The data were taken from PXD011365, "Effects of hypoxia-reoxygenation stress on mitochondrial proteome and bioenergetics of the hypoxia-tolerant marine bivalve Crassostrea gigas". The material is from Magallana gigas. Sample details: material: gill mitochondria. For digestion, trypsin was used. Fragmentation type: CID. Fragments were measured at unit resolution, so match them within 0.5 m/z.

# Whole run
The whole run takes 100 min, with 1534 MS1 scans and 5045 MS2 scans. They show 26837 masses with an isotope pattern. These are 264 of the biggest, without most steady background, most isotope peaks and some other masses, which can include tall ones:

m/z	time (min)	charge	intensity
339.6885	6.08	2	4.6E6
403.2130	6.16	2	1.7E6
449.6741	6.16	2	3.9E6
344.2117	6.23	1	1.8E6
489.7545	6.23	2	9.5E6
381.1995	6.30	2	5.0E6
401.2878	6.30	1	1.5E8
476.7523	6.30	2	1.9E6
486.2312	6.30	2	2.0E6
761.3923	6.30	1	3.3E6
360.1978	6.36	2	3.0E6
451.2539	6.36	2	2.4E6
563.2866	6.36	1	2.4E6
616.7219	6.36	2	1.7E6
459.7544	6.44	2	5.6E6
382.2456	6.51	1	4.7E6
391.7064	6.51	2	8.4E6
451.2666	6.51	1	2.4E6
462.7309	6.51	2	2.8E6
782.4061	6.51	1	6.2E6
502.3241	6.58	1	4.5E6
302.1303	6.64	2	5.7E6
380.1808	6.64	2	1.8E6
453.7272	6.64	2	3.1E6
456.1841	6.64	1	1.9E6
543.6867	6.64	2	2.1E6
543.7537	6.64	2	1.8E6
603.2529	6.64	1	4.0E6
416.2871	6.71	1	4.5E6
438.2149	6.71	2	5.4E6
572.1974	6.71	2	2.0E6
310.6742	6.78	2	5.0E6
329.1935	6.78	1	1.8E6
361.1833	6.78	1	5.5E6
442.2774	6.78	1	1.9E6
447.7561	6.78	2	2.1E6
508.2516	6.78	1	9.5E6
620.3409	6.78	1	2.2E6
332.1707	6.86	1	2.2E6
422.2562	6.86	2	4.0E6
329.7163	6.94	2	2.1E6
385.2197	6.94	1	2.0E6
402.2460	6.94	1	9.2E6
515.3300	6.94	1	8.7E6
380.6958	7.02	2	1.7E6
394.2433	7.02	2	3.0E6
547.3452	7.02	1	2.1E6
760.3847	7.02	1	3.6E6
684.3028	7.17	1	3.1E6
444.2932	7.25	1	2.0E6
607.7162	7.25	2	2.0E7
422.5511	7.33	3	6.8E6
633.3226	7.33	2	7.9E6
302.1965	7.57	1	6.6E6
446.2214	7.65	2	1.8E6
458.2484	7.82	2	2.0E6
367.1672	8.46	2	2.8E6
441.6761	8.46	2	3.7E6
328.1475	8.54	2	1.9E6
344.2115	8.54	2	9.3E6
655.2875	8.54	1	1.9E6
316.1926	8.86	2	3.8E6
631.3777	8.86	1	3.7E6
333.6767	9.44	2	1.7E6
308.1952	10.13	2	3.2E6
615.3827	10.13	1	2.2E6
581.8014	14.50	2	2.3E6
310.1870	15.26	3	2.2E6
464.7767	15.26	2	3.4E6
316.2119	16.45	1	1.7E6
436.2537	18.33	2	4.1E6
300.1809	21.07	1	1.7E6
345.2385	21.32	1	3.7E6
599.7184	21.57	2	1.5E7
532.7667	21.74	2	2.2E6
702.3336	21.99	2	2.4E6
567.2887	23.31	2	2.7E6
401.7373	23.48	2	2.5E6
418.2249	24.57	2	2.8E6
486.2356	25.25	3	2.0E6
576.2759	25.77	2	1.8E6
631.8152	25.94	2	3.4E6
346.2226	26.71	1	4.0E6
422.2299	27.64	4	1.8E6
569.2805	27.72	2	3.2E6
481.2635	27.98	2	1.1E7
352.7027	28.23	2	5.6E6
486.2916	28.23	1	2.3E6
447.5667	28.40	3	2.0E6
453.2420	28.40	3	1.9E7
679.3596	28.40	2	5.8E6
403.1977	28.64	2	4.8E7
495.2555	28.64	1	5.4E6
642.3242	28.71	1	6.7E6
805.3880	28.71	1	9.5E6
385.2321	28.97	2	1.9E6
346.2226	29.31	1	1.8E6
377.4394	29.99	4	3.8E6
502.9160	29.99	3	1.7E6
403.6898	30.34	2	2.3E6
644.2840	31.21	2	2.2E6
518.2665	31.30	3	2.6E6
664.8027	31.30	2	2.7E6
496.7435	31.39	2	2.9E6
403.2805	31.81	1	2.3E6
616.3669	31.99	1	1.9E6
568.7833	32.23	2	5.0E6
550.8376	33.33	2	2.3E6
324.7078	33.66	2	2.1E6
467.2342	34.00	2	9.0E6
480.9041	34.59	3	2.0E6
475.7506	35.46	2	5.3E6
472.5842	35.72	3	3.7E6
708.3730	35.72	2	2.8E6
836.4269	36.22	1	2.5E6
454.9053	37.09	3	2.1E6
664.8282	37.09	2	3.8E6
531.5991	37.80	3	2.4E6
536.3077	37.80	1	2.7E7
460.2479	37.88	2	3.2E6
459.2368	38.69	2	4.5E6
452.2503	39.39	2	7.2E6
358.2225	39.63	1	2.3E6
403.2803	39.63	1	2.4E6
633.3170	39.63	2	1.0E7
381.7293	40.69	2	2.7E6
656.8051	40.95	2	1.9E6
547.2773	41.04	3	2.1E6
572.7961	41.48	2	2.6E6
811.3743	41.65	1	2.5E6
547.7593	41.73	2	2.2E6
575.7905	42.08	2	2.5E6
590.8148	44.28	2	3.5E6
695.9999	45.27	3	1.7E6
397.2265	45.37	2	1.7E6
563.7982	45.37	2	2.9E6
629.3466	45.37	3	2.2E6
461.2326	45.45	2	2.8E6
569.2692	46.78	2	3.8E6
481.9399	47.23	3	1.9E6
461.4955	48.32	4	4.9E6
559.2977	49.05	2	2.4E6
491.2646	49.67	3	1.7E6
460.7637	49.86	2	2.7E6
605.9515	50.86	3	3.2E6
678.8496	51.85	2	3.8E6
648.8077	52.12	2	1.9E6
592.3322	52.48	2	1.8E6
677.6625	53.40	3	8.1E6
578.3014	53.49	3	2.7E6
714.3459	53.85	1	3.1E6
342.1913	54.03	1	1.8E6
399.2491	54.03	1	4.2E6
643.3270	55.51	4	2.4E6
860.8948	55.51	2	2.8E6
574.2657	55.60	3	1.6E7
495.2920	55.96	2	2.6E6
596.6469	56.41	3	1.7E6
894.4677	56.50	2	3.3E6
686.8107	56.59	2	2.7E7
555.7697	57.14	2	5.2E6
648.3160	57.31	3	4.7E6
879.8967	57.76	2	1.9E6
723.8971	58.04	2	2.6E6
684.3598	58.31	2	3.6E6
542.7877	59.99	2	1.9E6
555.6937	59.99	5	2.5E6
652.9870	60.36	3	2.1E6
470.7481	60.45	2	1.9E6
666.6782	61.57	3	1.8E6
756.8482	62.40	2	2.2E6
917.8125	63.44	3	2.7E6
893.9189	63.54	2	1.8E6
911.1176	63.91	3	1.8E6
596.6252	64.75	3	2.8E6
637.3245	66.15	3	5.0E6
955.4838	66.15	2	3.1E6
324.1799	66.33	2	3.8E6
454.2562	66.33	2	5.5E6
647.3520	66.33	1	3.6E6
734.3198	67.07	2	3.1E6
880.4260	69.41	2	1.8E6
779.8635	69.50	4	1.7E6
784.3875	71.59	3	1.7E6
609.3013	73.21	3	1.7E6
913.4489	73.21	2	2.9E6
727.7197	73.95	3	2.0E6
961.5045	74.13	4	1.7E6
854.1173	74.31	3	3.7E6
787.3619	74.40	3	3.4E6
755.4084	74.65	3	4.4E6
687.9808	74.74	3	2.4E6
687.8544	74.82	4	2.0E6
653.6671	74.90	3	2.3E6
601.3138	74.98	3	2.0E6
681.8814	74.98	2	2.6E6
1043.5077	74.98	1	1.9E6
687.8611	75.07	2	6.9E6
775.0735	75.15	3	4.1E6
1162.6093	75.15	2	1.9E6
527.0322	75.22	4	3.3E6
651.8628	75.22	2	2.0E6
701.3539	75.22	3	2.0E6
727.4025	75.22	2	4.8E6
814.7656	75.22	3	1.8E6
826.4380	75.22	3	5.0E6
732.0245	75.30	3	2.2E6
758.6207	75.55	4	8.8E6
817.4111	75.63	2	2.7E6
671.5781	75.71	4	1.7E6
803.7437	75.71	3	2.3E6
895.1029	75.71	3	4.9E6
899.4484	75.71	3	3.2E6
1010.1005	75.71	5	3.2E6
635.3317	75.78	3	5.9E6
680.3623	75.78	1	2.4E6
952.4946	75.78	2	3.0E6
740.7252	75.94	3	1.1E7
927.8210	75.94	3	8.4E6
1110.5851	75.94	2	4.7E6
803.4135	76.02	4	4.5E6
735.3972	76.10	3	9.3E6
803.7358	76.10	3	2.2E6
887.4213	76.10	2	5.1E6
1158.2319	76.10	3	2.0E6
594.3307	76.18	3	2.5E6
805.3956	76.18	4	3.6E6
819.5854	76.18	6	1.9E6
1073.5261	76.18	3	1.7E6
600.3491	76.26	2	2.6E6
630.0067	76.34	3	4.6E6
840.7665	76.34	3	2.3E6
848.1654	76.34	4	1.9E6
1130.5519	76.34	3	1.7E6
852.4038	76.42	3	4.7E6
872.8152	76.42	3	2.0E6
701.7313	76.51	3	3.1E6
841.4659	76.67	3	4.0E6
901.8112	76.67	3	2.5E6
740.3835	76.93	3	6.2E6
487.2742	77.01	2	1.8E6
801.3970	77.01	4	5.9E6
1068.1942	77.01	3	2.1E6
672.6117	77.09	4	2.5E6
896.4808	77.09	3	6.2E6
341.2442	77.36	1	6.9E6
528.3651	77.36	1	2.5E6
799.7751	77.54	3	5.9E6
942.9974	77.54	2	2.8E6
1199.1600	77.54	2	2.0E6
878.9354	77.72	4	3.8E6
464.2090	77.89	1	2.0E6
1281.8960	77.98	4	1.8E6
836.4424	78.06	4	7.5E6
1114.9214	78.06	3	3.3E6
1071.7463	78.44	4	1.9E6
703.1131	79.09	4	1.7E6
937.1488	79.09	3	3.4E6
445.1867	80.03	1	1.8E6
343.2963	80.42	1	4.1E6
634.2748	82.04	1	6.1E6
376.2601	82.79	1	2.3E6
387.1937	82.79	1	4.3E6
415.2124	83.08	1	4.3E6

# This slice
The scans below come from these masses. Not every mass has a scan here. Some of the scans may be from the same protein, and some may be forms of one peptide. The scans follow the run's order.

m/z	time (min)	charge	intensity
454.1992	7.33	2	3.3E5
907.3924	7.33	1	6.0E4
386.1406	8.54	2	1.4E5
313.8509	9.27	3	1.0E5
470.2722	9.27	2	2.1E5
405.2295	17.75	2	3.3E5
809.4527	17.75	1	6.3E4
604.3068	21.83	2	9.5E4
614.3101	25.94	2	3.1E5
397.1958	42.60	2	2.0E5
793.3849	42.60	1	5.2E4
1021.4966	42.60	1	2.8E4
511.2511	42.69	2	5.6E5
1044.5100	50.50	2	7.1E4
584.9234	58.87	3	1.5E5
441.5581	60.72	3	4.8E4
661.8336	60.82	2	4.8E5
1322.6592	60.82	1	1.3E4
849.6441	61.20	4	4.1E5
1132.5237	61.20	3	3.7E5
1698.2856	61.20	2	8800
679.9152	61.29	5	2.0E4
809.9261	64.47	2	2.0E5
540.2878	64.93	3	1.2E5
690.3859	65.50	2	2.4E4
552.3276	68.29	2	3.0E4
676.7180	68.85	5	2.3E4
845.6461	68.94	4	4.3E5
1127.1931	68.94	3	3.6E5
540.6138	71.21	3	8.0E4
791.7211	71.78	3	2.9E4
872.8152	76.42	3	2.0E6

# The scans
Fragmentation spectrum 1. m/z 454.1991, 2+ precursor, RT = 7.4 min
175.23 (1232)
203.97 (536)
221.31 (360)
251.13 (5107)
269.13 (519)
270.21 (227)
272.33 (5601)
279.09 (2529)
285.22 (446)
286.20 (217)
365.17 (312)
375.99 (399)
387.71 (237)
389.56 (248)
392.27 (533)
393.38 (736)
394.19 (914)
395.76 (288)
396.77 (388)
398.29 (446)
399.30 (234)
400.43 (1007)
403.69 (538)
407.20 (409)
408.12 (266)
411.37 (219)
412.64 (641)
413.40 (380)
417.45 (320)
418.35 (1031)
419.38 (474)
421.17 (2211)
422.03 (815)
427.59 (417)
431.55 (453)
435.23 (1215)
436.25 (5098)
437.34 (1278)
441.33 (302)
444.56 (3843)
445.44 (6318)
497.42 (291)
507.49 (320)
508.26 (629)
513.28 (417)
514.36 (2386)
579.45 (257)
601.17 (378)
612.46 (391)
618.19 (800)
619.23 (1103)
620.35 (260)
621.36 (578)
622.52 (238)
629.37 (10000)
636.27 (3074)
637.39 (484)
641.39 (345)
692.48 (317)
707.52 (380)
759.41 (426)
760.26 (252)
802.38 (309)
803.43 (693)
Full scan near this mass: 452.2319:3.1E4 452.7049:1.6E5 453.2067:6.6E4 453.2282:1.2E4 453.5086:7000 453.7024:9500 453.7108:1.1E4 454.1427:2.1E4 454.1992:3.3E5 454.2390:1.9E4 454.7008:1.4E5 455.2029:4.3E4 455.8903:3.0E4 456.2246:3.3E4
Shortlist:
  DYDNQPR (0.99)
Protein: Uncharacterized protein (CGI_10003801, K1PYB5, Magallana gigas)
Peak annotations: 629.37 is y5; 445.44 is parent-H2O++; 272.33 is y2; 251.13 is a2; 636.27 is b5; 279.09 is b2; 514.36 is y4; 175.23 is y1; 619.23 is b5-NH3; 400.43 is y3; 394.19 is b3; 508.26 is b4; 637.39 is b5 13C; 620.35 is b5-NH3 13C

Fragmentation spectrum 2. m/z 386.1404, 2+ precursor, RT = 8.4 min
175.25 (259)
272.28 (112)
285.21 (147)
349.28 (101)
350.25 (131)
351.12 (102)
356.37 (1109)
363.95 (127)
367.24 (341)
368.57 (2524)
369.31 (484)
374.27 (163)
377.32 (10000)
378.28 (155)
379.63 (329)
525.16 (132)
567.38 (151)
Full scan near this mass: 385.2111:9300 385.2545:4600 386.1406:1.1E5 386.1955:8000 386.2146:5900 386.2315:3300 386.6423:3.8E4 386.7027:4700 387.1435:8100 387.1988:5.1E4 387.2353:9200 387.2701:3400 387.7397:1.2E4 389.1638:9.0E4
Shortlist: unassigned

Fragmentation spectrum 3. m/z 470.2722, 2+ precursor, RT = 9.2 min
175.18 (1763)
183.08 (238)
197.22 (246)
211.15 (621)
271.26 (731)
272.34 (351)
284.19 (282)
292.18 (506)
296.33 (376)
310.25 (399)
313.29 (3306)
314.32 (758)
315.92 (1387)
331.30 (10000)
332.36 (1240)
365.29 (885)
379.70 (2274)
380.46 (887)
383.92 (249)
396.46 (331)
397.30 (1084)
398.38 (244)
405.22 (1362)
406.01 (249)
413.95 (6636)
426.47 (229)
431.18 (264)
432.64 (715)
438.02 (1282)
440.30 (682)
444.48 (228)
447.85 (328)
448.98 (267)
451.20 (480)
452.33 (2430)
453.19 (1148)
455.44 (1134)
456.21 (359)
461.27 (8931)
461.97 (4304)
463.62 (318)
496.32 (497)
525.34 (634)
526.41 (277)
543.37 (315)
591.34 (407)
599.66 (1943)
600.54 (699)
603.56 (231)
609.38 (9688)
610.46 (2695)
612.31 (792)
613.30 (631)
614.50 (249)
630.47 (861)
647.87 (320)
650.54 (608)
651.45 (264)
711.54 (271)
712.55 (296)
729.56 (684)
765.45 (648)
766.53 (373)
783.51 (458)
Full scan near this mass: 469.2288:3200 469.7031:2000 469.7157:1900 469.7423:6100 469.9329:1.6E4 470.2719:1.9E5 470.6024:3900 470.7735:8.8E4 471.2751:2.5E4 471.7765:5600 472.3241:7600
Shortlist:
  IPVSPDRR (0.99)
Protein: Late endosomal/lysosomal adaptor and MAPK and MTOR activator 4 (A0A8W8IVR6, Magallana gigas)
Peak annotations: 331.30 is y2; 609.38 is b6; 461.27 is parent-H2O++; 413.95 is y7++; 313.29 is y2-H2O; 610.46 is b6 13C; 175.18 is y1; 315.92 is y5++; 397.30 is b4; 365.29 is y6++; 630.47 is y5; 765.45 is b7; 525.34 is y4-H2O; 211.15 is b2; 292.18 is b3-H2O; 591.34 is b6-H2O; 310.25 is b3; 766.53 is b7 13C; 543.37 is y4; 398.38 is b4 13C

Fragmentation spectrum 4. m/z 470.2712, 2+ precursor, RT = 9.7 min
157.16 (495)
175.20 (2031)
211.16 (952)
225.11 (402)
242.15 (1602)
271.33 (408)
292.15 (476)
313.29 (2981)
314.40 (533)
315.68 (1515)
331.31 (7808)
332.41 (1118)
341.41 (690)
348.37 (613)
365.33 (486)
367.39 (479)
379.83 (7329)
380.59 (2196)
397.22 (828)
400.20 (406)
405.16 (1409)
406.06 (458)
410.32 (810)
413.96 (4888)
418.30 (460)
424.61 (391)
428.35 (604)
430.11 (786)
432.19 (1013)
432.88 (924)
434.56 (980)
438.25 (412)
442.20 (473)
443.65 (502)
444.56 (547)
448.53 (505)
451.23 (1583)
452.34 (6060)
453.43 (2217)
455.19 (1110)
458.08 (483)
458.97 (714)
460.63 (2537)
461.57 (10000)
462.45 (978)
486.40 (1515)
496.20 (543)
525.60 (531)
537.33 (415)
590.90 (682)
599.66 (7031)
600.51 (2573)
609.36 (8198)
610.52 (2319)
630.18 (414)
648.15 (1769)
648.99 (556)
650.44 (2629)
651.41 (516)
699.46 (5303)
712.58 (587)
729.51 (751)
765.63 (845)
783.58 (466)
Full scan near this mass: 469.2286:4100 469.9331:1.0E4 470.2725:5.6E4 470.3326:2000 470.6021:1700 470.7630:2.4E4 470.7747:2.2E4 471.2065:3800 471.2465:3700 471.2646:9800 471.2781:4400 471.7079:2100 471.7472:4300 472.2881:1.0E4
The same precursor as scan 3. The peaks in common include scan 3's b2, b4, b6, b7, y1, y2, y5++ and y7++.
Shortlist:
  IPVSPDRR (0.98)
Protein: Late endosomal/lysosomal adaptor and MAPK and MTOR activator 4 (A0A8W8IVR6, Magallana gigas)
Peak annotations: 461.57 is parent-H2O++; 609.36 is b6; 331.31 is y2; 413.96 is y7++; 313.29 is y2-H2O; 610.52 is b6 13C; 175.20 is y1; 315.68 is y5++; 211.16 is b2; 765.63 is b7; 397.22 is b4; 729.51 is y6; 428.35 is y3-H2O; 157.16 is y1-H2O; 292.15 is b3-H2O

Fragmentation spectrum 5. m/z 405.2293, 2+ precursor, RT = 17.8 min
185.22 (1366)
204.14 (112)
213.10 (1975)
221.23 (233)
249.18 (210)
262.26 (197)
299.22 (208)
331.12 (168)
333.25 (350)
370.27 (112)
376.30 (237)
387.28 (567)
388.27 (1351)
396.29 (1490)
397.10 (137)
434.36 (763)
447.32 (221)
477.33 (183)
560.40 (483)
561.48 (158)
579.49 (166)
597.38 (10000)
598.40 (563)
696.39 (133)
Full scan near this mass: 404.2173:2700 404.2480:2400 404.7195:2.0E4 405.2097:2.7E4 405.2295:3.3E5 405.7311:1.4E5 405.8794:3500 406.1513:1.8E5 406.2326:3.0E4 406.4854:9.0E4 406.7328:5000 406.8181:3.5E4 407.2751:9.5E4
Shortlist:
  LVYTASR (0.99)
Protein: Late endosomal/lysosomal adaptor and MAPK and MTOR activator 4 (A0A8W8IVR6, Magallana gigas)
Peak annotations: 597.38 is y5; 213.10 is b2; 396.29 is parent-H2O++; 185.22 is a2; 434.36 is y4; 598.40 is y5 13C; 333.25 is y3; 376.30 is b3; 299.22 is y5++; 262.26 is y2; 477.33 is b4

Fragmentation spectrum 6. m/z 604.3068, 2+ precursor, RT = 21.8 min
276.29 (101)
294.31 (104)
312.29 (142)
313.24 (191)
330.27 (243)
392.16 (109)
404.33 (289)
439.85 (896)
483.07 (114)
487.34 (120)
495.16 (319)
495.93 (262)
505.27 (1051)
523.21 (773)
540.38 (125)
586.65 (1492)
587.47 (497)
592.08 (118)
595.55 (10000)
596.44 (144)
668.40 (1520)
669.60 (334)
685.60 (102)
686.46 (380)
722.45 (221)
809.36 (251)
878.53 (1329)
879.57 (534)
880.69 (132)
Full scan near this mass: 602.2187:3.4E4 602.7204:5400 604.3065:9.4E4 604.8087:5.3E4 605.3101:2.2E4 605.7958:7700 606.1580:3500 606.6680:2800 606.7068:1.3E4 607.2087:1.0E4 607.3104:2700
Shortlist:
  QGGSPIYTQTR (0.99)
Protein: Buccalin (A0A8W8NBI3, Magallana gigas)
Peak annotations: 595.55 is parent-H2O++; 668.40 is y5; 878.53 is y7; 505.27 is y4; 439.85 is y7++; 523.21 is b6-NH3; 879.57 is y7 13C; 686.46 is b7-NH3; 669.60 is y5 13C; 404.33 is y3; 330.27 is b4; 313.24 is b4-NH3; 540.38 is b6; 276.29 is y2

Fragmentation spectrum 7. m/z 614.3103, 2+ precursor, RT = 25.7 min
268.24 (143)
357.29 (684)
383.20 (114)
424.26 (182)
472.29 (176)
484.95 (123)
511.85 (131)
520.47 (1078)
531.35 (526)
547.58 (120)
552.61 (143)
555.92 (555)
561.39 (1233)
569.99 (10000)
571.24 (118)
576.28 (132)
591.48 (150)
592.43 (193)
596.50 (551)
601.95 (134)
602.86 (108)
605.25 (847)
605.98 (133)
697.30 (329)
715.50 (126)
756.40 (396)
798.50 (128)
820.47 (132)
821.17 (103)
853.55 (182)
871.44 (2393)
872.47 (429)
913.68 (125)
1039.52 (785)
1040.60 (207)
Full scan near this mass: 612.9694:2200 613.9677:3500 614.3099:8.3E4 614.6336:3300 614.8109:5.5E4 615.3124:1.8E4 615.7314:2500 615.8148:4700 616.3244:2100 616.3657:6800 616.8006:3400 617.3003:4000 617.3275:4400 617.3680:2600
Shortlist:
  RPYNPQDPAVA (0.99)
Protein: Late endosomal/lysosomal adaptor and MAPK and MTOR activator 4 (A0A8W8IVR6, Magallana gigas)
Peak annotations: 569.99 is b10++; 871.44 is b7; 520.47 is b9++; 605.25 is parent-H2O++; 1039.52 is b9; 357.29 is y4; 531.35 is b4; 872.47 is b7 13C; 756.40 is b6; 697.30 is y7; 1040.60 is b9 13C

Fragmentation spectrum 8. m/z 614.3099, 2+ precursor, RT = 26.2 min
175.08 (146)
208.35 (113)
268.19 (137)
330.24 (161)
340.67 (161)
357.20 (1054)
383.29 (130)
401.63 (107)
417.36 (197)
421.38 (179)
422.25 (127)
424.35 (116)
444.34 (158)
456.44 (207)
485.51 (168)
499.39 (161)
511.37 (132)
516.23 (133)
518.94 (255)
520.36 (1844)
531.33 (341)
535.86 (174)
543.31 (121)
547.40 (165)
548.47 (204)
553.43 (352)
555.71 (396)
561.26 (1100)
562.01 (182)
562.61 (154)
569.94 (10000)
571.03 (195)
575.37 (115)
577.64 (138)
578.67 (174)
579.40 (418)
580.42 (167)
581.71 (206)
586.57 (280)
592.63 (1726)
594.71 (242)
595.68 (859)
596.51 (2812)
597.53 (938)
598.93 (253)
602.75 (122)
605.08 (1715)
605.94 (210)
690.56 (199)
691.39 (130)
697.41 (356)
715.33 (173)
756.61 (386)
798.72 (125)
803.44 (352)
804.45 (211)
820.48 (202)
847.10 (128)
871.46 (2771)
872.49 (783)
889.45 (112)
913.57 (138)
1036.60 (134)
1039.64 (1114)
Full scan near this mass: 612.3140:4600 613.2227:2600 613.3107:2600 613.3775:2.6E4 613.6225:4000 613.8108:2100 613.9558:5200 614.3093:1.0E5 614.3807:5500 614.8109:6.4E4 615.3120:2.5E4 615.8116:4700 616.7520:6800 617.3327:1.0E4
Same precursor as scan 7. Recurring here: that scan's b4, b6, b7, b9, b9++, b10++, y4 and y7.
Shortlist:
  RPYNPQDPAVA (0.95)
Protein: Late endosomal/lysosomal adaptor and MAPK and MTOR activator 4 (A0A8W8IVR6, Magallana gigas)
Peak annotations: 569.94 is b10++; 871.46 is b7; 520.36 is b9++; 605.08 is parent-H2O++; 1039.64 is b9; 357.20 is y4; 872.49 is b7 13C; 756.61 is b6; 697.41 is y7; 531.33 is b4

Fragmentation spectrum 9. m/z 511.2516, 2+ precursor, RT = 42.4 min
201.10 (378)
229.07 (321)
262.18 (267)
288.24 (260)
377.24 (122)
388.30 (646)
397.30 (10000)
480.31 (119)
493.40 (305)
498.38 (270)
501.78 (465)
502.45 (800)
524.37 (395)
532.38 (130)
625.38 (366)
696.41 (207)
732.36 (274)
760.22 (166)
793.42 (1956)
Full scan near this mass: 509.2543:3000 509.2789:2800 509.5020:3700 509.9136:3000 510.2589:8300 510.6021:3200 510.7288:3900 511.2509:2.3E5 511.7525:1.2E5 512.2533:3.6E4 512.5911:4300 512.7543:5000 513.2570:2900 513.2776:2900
Shortlist:
  DLPATFDSR (0.99)
Protein: Cathepsin B-like cysteine proteinase (CGI_10027022, K1QS40, Magallana gigas)
Peak annotations: 397.30 is b4; 793.42 is y7; 502.45 is parent-H2O++; 388.30 is y7-H2O++; 524.37 is y4; 201.10 is a2; 625.38 is y5; 229.07 is b2; 732.36 is a7; 498.38 is b5; 262.18 is y2; 696.41 is y6; 377.24 is y3; 480.31 is b5-H2O

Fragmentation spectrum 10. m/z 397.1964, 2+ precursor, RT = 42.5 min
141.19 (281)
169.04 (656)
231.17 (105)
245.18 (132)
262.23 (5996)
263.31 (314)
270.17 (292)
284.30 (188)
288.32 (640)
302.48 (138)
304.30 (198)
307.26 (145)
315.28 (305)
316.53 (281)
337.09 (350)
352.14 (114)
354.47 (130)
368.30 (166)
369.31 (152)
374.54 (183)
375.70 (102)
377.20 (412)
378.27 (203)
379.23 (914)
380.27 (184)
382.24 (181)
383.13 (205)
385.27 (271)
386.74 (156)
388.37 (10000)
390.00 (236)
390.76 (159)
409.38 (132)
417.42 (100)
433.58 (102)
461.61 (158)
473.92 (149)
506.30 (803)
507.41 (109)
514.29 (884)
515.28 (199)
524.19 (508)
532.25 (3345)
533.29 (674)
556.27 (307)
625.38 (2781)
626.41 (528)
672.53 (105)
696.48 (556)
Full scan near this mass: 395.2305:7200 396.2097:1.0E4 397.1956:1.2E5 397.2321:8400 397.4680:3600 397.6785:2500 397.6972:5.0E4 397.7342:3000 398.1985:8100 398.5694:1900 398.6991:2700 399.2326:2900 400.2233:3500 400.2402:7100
Against scan 9, this peptide measures about 228.11 Da lighter. The peaks in common include that scan's y2, y3, y4, y5 and y6. Shifted by that mass: scan 9's b4 to 169.04 (b2 here), b5 to 270.17 (b3 here).
Shortlist:
  PATFDSR (0.99)
Protein: Cathepsin B-like cysteine proteinase (CGI_10027022, K1QS40, Magallana gigas)
Peak annotations: 388.37 is parent-H2O++; 262.23 is y2; 532.25 is b5; 625.38 is y5; 514.29 is b5-H2O; 506.30 is y4-H2O; 533.29 is b5 13C; 169.04 is b2; 696.48 is y6; 626.41 is y5 13C; 524.19 is y4; 377.20 is y3; 270.17 is b3; 141.19 is a2; 515.28 is b5-H2O 13C; 507.41 is y4-H2O 13C

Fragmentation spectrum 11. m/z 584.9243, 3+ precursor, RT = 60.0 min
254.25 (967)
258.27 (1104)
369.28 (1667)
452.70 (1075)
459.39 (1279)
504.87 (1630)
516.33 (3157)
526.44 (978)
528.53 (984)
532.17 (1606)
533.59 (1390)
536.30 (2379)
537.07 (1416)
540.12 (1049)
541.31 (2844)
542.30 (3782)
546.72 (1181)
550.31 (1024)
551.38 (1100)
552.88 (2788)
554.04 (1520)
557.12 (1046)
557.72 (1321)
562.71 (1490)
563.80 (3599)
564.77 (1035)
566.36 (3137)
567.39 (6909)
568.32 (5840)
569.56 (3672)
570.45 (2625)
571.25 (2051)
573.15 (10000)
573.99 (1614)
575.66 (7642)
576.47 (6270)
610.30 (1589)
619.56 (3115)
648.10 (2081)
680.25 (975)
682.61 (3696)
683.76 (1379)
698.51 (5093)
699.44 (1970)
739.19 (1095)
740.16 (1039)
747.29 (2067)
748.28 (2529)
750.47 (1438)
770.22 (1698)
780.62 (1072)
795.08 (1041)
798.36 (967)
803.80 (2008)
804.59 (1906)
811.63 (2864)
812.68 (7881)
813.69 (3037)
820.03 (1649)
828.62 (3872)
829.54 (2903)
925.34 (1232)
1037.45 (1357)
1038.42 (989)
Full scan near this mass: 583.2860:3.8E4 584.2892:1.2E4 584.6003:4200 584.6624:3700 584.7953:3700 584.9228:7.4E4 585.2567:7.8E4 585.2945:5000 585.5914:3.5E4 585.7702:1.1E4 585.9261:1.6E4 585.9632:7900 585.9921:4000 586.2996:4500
Shortlist: none found

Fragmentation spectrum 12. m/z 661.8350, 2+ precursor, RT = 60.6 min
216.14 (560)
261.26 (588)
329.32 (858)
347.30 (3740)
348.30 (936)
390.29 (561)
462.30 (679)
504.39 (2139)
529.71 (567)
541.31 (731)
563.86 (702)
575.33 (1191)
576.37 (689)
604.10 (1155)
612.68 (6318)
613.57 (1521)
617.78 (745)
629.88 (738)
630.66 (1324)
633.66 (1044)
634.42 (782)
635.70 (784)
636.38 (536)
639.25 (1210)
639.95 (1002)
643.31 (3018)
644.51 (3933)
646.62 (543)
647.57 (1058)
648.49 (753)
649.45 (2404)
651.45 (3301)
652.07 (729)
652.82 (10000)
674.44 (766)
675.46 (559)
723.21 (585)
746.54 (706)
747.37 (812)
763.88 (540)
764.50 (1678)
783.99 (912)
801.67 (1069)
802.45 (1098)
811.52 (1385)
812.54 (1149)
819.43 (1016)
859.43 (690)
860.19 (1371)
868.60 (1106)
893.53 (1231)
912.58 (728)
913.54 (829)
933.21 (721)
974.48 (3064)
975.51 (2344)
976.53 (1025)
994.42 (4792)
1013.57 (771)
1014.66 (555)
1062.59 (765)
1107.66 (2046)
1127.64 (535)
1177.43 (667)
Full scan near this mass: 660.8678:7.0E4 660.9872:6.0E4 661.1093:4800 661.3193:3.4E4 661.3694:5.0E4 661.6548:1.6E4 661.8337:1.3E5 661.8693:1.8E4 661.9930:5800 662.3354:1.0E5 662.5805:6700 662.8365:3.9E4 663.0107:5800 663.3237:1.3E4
Shortlist:
  NTITELFNENK (0.99)
Protein: Uncharacterized protein (CGI_10003801, K1PYB5, Magallana gigas)
Peak annotations: 652.82 is parent-H2O++; 994.42 is y8; 651.45 is y5; 504.39 is y4; 1107.66 is y9; 764.50 is y6; 893.53 is y7; 802.45 is b7-NH3; 819.43 is b7; 329.32 is b3; 747.37 is y6-NH3; 1062.59 is b9; 541.31 is b5-H2O; 746.54 is y6-H2O; 261.26 is y2; 390.29 is y3; 216.14 is b2

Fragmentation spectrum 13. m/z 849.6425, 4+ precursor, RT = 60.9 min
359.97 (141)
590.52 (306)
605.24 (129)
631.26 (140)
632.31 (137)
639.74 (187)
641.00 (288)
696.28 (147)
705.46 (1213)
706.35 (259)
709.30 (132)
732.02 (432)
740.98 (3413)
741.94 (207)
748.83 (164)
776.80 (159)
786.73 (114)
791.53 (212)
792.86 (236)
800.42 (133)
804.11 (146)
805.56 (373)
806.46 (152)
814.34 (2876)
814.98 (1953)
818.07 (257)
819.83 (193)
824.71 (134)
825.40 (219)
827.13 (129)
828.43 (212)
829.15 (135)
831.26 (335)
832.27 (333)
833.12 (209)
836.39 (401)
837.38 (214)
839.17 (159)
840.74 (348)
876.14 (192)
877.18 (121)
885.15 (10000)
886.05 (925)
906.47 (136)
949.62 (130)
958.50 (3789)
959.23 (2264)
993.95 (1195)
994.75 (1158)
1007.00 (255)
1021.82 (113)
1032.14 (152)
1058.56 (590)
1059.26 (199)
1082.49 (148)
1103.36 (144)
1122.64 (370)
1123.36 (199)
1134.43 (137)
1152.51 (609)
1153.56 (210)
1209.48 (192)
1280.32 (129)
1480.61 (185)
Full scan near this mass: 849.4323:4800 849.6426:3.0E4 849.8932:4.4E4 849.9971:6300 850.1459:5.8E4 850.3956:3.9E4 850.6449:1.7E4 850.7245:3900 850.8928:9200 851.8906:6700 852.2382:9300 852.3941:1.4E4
Shortlist:
  YTLPSM[Oxidation]SQDIGAEAFPSGDYEVTGTVTDKDGK (0.90)
Protein: Ganglioside GM2 activator (CGI_10018864, K1QVY2, Magallana gigas)
Peak annotations: 885.15 is y17++; 958.50 is y18++; 740.98 is b14++; 814.34 is b15++; 705.46 is b13++; 993.95 is y19++; 1152.51 is b10; 1058.56 is y20++; 836.39 is y16++; 1122.64 is y22++; 590.52 is y17+++; 1007.00 is y29+++; 792.86 is y15++; 1153.56 is b10 13C

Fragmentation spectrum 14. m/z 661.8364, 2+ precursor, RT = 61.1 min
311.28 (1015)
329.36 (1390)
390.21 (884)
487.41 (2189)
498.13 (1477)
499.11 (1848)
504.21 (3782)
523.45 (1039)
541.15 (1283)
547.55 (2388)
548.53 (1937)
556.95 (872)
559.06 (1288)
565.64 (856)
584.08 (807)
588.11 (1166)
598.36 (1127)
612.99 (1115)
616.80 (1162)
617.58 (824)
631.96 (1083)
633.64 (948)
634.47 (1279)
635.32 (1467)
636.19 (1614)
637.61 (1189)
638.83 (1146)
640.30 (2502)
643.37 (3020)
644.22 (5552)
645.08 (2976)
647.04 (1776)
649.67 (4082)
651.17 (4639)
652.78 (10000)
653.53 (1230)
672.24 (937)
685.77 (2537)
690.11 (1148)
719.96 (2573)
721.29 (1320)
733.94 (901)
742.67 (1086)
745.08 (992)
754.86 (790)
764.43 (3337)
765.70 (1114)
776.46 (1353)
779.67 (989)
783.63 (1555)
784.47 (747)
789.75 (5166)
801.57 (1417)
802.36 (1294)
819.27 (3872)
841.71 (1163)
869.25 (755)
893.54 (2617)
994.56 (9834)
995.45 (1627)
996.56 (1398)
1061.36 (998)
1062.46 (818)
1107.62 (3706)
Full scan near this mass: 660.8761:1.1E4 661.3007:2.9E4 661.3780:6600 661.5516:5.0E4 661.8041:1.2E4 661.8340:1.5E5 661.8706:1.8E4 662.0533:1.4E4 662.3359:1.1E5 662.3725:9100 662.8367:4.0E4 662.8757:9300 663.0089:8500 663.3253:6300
The same precursor as scan 12. Recurring here: scan 12's b7, y3, y4, y5, y6, y7, y8 and y9.
Shortlist:
  NTITELFNENK (0.99)
Protein: Uncharacterized protein (CGI_10003801, K1PYB5, Magallana gigas)
Peak annotations: 652.78 is parent-H2O++; 994.56 is y8; 651.17 is y5; 819.27 is b7; 504.21 is y4; 1107.62 is y9; 764.43 is y6; 893.54 is y7; 995.45 is y8 13C; 329.36 is b3; 311.28 is b3-H2O; 672.24 is b6; 390.21 is y3

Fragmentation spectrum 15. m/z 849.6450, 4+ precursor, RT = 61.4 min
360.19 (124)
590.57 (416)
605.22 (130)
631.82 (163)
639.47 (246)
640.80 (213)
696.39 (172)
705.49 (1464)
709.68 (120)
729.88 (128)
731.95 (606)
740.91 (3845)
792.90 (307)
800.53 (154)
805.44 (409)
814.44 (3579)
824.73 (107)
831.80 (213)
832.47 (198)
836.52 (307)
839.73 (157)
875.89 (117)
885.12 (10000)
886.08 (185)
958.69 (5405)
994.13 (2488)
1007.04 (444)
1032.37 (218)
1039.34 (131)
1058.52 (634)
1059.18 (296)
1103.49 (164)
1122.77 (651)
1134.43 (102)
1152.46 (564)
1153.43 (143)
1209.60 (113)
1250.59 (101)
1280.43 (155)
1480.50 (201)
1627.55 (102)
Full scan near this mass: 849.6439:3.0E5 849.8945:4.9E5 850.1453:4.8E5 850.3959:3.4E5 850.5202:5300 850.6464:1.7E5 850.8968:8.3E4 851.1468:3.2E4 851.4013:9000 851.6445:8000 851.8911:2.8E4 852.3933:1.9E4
The same precursor as scan 13. The peaks in common include that scan's y16++, y17++, y17+++, y18++, y19++, y20++, y22++ and y29+++.
Shortlist:
  YTLPSM[Oxidation]SQDIGAEAFPSGDYEVTGTVTDKDGK (0.90)
Protein: Ganglioside GM2 activator (CGI_10018864, K1QVY2, Magallana gigas)
Peak annotations: 885.12 is y17++; 958.69 is y18++; 740.91 is b14++; 814.44 is b15++; 994.13 is y19++; 705.49 is b13++; 1122.77 is y22++; 1058.52 is y20++; 1152.46 is b10; 1007.04 is y29+++; 590.57 is y17+++; 836.52 is y16++; 792.90 is y15++; 639.47 is y18+++; 640.80 is b12++; 1480.50 is b14; 1153.43 is b10 13C

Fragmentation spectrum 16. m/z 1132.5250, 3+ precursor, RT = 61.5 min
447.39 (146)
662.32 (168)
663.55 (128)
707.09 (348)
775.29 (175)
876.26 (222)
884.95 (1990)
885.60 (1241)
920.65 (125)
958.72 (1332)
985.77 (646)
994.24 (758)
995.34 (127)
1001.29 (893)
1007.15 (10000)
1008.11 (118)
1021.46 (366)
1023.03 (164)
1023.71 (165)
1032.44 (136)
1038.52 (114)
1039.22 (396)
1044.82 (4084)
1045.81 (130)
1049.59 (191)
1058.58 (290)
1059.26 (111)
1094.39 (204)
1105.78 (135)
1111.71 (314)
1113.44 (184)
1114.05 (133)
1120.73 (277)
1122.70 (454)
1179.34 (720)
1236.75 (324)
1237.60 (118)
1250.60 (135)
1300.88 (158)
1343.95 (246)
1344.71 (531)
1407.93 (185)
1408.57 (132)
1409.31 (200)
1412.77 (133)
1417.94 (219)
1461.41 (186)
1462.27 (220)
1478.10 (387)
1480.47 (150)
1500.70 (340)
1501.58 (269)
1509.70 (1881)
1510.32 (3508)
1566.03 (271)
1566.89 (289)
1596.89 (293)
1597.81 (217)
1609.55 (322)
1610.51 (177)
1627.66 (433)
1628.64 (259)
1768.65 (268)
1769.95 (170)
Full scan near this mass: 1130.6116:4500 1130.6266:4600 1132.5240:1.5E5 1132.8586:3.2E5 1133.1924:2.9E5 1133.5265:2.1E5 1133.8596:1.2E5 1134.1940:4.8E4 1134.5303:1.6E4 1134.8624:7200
The same neutral mass as scan 15, in a different charge state and at about the same time. Shared peaks include scan 15's y17++, y18++, y19++, y20++, y22++ and y29+++.
Shortlist:
  YTLPSM[Oxidation]SQDIGAEAFPSGDYEVTGTVTDKDGK (0.99)
Protein: Ganglioside GM2 activator (CGI_10018864, K1QVY2, Magallana gigas)
Peak annotations: 1007.15 is y29+++; 1044.82 is y30+++; 884.95 is y17++; 1509.70 is y29++ or y14-H2O; 958.72 is y18++; 1001.29 is y29-NH3+++ or y29-H2O+++; 994.24 is y19++; 1122.70 is y22++; 1627.66 is b15; 1039.22 is b9; 707.09 is y13++; 1500.70 is y29-H2O++; 1236.75 is y24++; 1609.55 is b15-H2O; 1596.89 is b30++; 1058.58 is y20++; 1120.73 is y11; 1566.03 is y30++; 1768.65 is y17; 1628.64 is b15 13C; 1343.95 is y26++; 1610.51 is b15-H2O 13C

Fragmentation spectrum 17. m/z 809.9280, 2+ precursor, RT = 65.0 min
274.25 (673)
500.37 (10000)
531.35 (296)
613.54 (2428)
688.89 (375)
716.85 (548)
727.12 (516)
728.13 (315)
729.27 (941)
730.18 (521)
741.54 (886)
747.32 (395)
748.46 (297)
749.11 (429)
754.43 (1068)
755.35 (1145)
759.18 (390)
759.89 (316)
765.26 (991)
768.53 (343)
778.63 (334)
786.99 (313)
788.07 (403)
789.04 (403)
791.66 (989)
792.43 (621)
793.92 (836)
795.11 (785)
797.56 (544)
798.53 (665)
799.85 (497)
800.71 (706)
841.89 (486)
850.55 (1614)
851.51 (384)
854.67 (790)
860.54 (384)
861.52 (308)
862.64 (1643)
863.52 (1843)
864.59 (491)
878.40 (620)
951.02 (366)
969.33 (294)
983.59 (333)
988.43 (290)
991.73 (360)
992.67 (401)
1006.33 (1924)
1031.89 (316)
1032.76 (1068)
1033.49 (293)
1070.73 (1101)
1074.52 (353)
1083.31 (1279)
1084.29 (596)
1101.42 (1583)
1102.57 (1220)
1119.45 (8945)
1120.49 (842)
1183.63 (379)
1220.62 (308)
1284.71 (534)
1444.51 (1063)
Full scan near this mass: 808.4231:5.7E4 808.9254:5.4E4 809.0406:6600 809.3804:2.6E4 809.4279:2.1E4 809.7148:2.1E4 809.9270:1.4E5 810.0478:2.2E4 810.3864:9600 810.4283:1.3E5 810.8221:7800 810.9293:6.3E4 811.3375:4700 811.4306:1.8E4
Shortlist:
  NGYTLSELQIPEVR (0.99)
Protein: Uncharacterized protein (CGI_10003801, K1PYB5, Magallana gigas)
Peak annotations: 500.37 is y4; 1119.45 is b10; 613.54 is y5; 1006.33 is b9; 850.55 is a8; 1070.73 is y9; 765.26 is b7; 741.54 is y6; 1120.49 is b10 13C; 854.67 is y7; 274.25 is y2; 878.40 is b8; 1284.71 is y11; 747.32 is b7-H2O; 860.54 is b8-H2O; 1183.63 is y10; 983.59 is y8; 531.35 is b5-H2O; 988.43 is b9-H2O

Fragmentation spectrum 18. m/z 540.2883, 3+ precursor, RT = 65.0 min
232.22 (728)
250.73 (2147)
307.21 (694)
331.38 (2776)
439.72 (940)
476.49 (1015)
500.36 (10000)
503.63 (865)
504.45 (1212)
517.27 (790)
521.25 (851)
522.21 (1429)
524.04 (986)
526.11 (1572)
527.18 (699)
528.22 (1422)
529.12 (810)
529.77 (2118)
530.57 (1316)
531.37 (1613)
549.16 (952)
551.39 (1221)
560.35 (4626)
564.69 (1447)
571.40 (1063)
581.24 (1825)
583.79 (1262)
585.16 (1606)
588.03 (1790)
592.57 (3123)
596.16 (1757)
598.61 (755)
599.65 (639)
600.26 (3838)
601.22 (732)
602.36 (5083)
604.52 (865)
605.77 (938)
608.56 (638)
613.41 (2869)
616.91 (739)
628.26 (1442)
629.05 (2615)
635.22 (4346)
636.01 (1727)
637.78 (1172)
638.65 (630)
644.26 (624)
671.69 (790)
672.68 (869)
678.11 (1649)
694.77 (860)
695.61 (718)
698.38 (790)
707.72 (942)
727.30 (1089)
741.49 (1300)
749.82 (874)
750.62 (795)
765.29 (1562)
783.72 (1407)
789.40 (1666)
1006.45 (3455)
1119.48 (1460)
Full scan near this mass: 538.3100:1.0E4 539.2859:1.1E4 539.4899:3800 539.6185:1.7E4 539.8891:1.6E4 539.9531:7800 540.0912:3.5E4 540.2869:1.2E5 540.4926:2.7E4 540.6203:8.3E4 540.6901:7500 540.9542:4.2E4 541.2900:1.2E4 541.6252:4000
The same neutral mass as scan 17, in a different charge state and at about the same time. The peaks in common include scan 17's b7, b9, b10, y4, y5 and y6.
Shortlist:
  NGYTLSELQIPEVR (0.99)
Protein: Uncharacterized protein (CGI_10003801, K1PYB5, Magallana gigas)
Peak annotations: 500.36 is y4; 560.35 is b10++; 1006.45 is b9; 592.57 is y10++; 613.41 is y5; 250.73 is y4++; 765.29 is b7; 1119.48 is b10; 741.49 is y6; 551.39 is b10-H2O++; 549.16 is b5; 439.72 is b8++; 503.63 is b9++; 521.25 is a5

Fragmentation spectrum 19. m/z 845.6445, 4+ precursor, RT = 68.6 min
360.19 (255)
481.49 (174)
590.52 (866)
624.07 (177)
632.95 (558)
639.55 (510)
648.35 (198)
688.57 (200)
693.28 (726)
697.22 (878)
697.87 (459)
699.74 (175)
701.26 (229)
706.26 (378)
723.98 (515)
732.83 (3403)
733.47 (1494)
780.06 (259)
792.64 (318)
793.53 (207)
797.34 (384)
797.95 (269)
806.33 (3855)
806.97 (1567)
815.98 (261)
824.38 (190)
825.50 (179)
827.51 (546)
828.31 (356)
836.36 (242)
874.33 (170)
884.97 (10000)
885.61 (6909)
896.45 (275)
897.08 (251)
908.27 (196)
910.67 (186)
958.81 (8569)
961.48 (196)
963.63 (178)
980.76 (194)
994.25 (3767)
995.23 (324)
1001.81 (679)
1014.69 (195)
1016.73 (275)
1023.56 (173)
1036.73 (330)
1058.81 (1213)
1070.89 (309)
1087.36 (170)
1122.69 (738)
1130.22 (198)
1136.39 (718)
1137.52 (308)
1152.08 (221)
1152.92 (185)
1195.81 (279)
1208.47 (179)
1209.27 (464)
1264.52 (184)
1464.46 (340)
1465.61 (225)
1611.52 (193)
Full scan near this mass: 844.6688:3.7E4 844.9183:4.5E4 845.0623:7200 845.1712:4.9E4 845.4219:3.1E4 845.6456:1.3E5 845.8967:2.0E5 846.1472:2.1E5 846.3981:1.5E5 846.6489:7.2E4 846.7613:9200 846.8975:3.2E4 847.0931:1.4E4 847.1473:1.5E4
Relative to scan 13, the neutral mass is about 15.99 Da lighter. Shared peaks include scan 13's y16++, y17++, y17+++, y18++, y19++, y20++ and y22++. Moved by the same mass, divided by the ion's charge: that scan's b10 to 1136.39, b13++ to 697.22, b14++ to 732.83, b15++ to 806.33.
Shortlist:
  YTLPSMSQDIGAEAFPSGDYEVTGTVTDKDGK (0.90)
Protein: Ganglioside GM2 activator (CGI_10018864, K1QVY2, Magallana gigas)
Peak annotations: 884.97 is y17++; 958.81 is y18++; 806.33 is b15++; 994.25 is y19++; 732.83 is b14++; 1058.81 is y20++; 697.22 is b13++; 590.52 is y17+++; 1122.69 is y22++; 693.28 is b6; 1136.39 is b10; 1464.46 is b14; 1137.52 is b10 13C; 896.45 is y26+++; 780.06 is b7; 360.19 is b3-H2O; 836.36 is y16++; 1465.61 is b14 13C

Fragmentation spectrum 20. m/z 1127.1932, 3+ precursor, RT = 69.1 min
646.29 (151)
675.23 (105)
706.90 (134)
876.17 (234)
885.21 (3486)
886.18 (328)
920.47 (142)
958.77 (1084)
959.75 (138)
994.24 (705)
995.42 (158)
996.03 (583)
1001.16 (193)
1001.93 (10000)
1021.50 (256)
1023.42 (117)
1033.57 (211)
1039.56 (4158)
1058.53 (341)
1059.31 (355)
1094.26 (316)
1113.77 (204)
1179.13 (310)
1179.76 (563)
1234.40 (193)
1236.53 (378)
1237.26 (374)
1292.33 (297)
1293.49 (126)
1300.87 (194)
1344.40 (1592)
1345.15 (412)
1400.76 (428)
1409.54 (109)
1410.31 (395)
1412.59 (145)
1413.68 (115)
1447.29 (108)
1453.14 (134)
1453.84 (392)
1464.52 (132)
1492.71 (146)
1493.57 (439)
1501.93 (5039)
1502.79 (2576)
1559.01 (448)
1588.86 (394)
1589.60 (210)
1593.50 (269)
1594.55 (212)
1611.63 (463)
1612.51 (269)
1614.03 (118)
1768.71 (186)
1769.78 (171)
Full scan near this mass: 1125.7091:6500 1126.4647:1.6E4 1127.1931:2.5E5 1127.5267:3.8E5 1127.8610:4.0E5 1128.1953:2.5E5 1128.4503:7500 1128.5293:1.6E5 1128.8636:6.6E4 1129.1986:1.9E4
Same neutral mass as scan 19, at another charge. Recurring here: scan 19's y17++, y18++, y19++ and y20++.
Shortlist:
  YTLPSMSQDIGAEAFPSGDYEVTGTVTDKDGK (0.99)
Protein: Ganglioside GM2 activator (CGI_10018864, K1QVY2, Magallana gigas)
Peak annotations: 1001.93 is y29+++; 1501.93 is y29++; 1039.56 is y30+++; 885.21 is y17++; 1344.40 is y26++; 958.77 is y18++; 994.24 is y19++; 1611.63 is b15; 1588.86 is b30++; 1058.53 is y20++; 1094.26 is y21++; 1179.13 is y23++; 1612.51 is b15 13C; 1021.50 is y10

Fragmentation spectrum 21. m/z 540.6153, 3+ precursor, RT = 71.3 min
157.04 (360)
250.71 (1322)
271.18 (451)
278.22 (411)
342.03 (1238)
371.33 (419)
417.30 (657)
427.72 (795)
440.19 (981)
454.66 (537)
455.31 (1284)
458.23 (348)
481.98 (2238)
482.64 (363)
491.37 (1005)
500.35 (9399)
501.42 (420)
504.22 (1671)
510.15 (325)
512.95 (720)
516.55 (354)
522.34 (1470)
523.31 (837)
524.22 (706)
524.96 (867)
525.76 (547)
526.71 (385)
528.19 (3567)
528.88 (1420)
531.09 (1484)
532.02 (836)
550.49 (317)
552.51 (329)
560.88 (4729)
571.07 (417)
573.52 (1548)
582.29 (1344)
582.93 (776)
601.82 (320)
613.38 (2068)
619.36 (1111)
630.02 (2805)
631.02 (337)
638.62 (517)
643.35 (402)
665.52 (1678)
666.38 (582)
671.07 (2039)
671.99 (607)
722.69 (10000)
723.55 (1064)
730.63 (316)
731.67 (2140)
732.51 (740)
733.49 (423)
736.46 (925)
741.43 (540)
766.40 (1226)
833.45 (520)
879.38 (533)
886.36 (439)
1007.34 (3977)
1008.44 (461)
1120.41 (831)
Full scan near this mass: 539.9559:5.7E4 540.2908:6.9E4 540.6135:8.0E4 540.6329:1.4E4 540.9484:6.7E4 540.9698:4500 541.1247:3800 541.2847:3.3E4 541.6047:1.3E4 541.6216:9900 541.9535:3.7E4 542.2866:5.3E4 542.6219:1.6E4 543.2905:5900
Compared with scan 18, the neutral mass is about 0.98 Da heavier. Recurring here: that scan's b8++, y4, y4++, y5 and y6.
Shortlist:
  N[Deamidated]GYTLSELQIPEVR (0.75)
Protein: Uncharacterized protein (CGI_10003801, K1PYB5, Magallana gigas), if the peptide is right
Peak annotations: 500.35 is y4; 560.88 is b10++; 1007.34 is b9; 613.38 is y5; 504.22 is b9++; 522.34 is a5; 250.71 is y4++; 766.40 is b7; 619.36 is b6-H2O; 440.19 is b8++; 1120.41 is b10; 427.72 is y7++; 741.43 is y6; 879.38 is b8; 1008.44 is b9 13C; 501.42 is y4 13C; 371.33 is y6++

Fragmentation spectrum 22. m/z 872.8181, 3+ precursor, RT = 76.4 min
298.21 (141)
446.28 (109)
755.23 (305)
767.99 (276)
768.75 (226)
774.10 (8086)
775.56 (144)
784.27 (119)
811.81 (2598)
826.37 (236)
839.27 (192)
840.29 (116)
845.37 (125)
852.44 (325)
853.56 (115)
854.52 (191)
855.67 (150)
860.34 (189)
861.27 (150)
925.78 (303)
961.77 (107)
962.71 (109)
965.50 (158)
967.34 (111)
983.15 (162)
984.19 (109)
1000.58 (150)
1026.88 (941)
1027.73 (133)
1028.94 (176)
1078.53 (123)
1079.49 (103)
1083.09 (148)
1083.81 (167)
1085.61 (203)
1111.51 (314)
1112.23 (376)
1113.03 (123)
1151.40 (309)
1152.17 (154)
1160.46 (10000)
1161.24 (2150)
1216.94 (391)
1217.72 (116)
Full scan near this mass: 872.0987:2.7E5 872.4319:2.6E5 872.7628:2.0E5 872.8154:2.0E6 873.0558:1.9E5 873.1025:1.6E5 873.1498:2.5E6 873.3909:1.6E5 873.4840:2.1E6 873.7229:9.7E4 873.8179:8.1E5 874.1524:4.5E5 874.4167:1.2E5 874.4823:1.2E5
Shortlist:
  SPIPGLSDAQDTDLQLLGHLLLTAK (0.99)
Protein: HIT domain-containing protein (A0A8W8JQZ2, Magallana gigas)
Peak annotations: 1160.46 is y22++; 774.10 is y22+++; 811.81 is y23+++; 1026.88 is y19++; 1216.94 is y23++; 852.44 is y8; 1111.51 is y21++; 1151.40 is y22-H2O++; 925.78 is y17++; 853.56 is y8 13C

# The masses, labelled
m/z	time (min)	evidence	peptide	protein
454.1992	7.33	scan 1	DYDNQPR	Uncharacterized protein (K1PYB5)
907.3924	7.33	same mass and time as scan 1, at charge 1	DYDNQPR	Uncharacterized protein (K1PYB5)
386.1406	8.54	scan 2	no label	-
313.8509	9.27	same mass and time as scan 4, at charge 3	IPVSPDRR	Late endosomal/lysosomal adaptor and MAPK and MTOR activator 4 (A0A8W8IVR6)
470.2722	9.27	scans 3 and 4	IPVSPDRR	Late endosomal/lysosomal adaptor and MAPK and MTOR activator 4 (A0A8W8IVR6)
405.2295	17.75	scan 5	LVYTASR	Late endosomal/lysosomal adaptor and MAPK and MTOR activator 4 (A0A8W8IVR6)
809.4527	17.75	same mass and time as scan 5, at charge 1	LVYTASR	Late endosomal/lysosomal adaptor and MAPK and MTOR activator 4 (A0A8W8IVR6)
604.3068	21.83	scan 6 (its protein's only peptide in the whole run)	QGGSPIYTQTR	Buccalin (A0A8W8NBI3) (rests on one peptide)
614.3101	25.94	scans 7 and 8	RPYNPQDPAVA	Late endosomal/lysosomal adaptor and MAPK and MTOR activator 4 (A0A8W8IVR6)
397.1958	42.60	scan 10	PATFDSR	Cathepsin B-like cysteine proteinase (K1QS40)
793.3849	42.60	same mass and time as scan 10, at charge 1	PATFDSR	Cathepsin B-like cysteine proteinase (K1QS40)
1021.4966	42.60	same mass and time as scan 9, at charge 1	DLPATFDSR	Cathepsin B-like cysteine proteinase (K1QS40)
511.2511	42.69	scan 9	DLPATFDSR	Cathepsin B-like cysteine proteinase (K1QS40)
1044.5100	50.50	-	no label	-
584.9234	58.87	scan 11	no label	-
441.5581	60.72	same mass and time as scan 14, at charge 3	NTITELFNENK	Uncharacterized protein (K1PYB5)
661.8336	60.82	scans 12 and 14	NTITELFNENK	Uncharacterized protein (K1PYB5)
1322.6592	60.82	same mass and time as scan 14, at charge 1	NTITELFNENK	Uncharacterized protein (K1PYB5)
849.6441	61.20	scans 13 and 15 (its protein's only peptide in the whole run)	YTLPSM[Oxidation]SQDIGAEAFPSGDYEVTGTVTDKDGK	Ganglioside GM2 activator (K1QVY2) (rests on one peptide)
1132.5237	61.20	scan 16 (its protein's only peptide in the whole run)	YTLPSM[Oxidation]SQDIGAEAFPSGDYEVTGTVTDKDGK	Ganglioside GM2 activator (K1QVY2) (rests on one peptide)
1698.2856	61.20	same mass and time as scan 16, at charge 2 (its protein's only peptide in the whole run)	YTLPSM[Oxidation]SQDIGAEAFPSGDYEVTGTVTDKDGK	Ganglioside GM2 activator (K1QVY2) (rests on one peptide)
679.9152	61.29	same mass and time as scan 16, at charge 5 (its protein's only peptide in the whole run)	YTLPSM[Oxidation]SQDIGAEAFPSGDYEVTGTVTDKDGK	Ganglioside GM2 activator (K1QVY2) (rests on one peptide)
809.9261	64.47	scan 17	NGYTLSELQIPEVR	Uncharacterized protein (K1PYB5)
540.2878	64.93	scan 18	NGYTLSELQIPEVR	Uncharacterized protein (K1PYB5)
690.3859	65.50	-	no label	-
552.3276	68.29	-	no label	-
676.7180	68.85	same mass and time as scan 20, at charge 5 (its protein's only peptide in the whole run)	YTLPSMSQDIGAEAFPSGDYEVTGTVTDKDGK	Ganglioside GM2 activator (K1QVY2) (rests on one peptide)
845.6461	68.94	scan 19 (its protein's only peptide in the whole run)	YTLPSMSQDIGAEAFPSGDYEVTGTVTDKDGK	Ganglioside GM2 activator (K1QVY2) (rests on one peptide)
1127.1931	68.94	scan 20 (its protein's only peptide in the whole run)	YTLPSMSQDIGAEAFPSGDYEVTGTVTDKDGK	Ganglioside GM2 activator (K1QVY2) (rests on one peptide)
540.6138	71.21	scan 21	N[Deamidated]GYTLSELQIPEVR (uncertain)	Uncharacterized protein (K1PYB5), if the peptide is right
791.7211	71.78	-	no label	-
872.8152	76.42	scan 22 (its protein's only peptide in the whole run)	SPIPGLSDAQDTDLQLLGHLLLTAK	HIT domain-containing protein (A0A8W8JQZ2) (rests on one peptide)

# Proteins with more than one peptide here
- Scans 1, 12, 14, 17 and 18: 3 peptides of Uncharacterized protein (CGI_10003801, K1PYB5, Magallana gigas). These scans cover residues 209-215 and 232-256 of its 280 residues. Scan 21 may belong here too.
- Scans 3, 4, 5, 7 and 8: 3 peptides of Late endosomal/lysosomal adaptor and MAPK and MTOR activator 4 (A0A8W8IVR6, Magallana gigas). These scans cover residues 48-62 and 91-101 of its 101 residues.
- Scans 9 and 10: 2 peptides of Cathepsin B-like cysteine proteinase (CGI_10027022, K1QS40, Magallana gigas). These scans cover residues 88-96 of its 341 residues.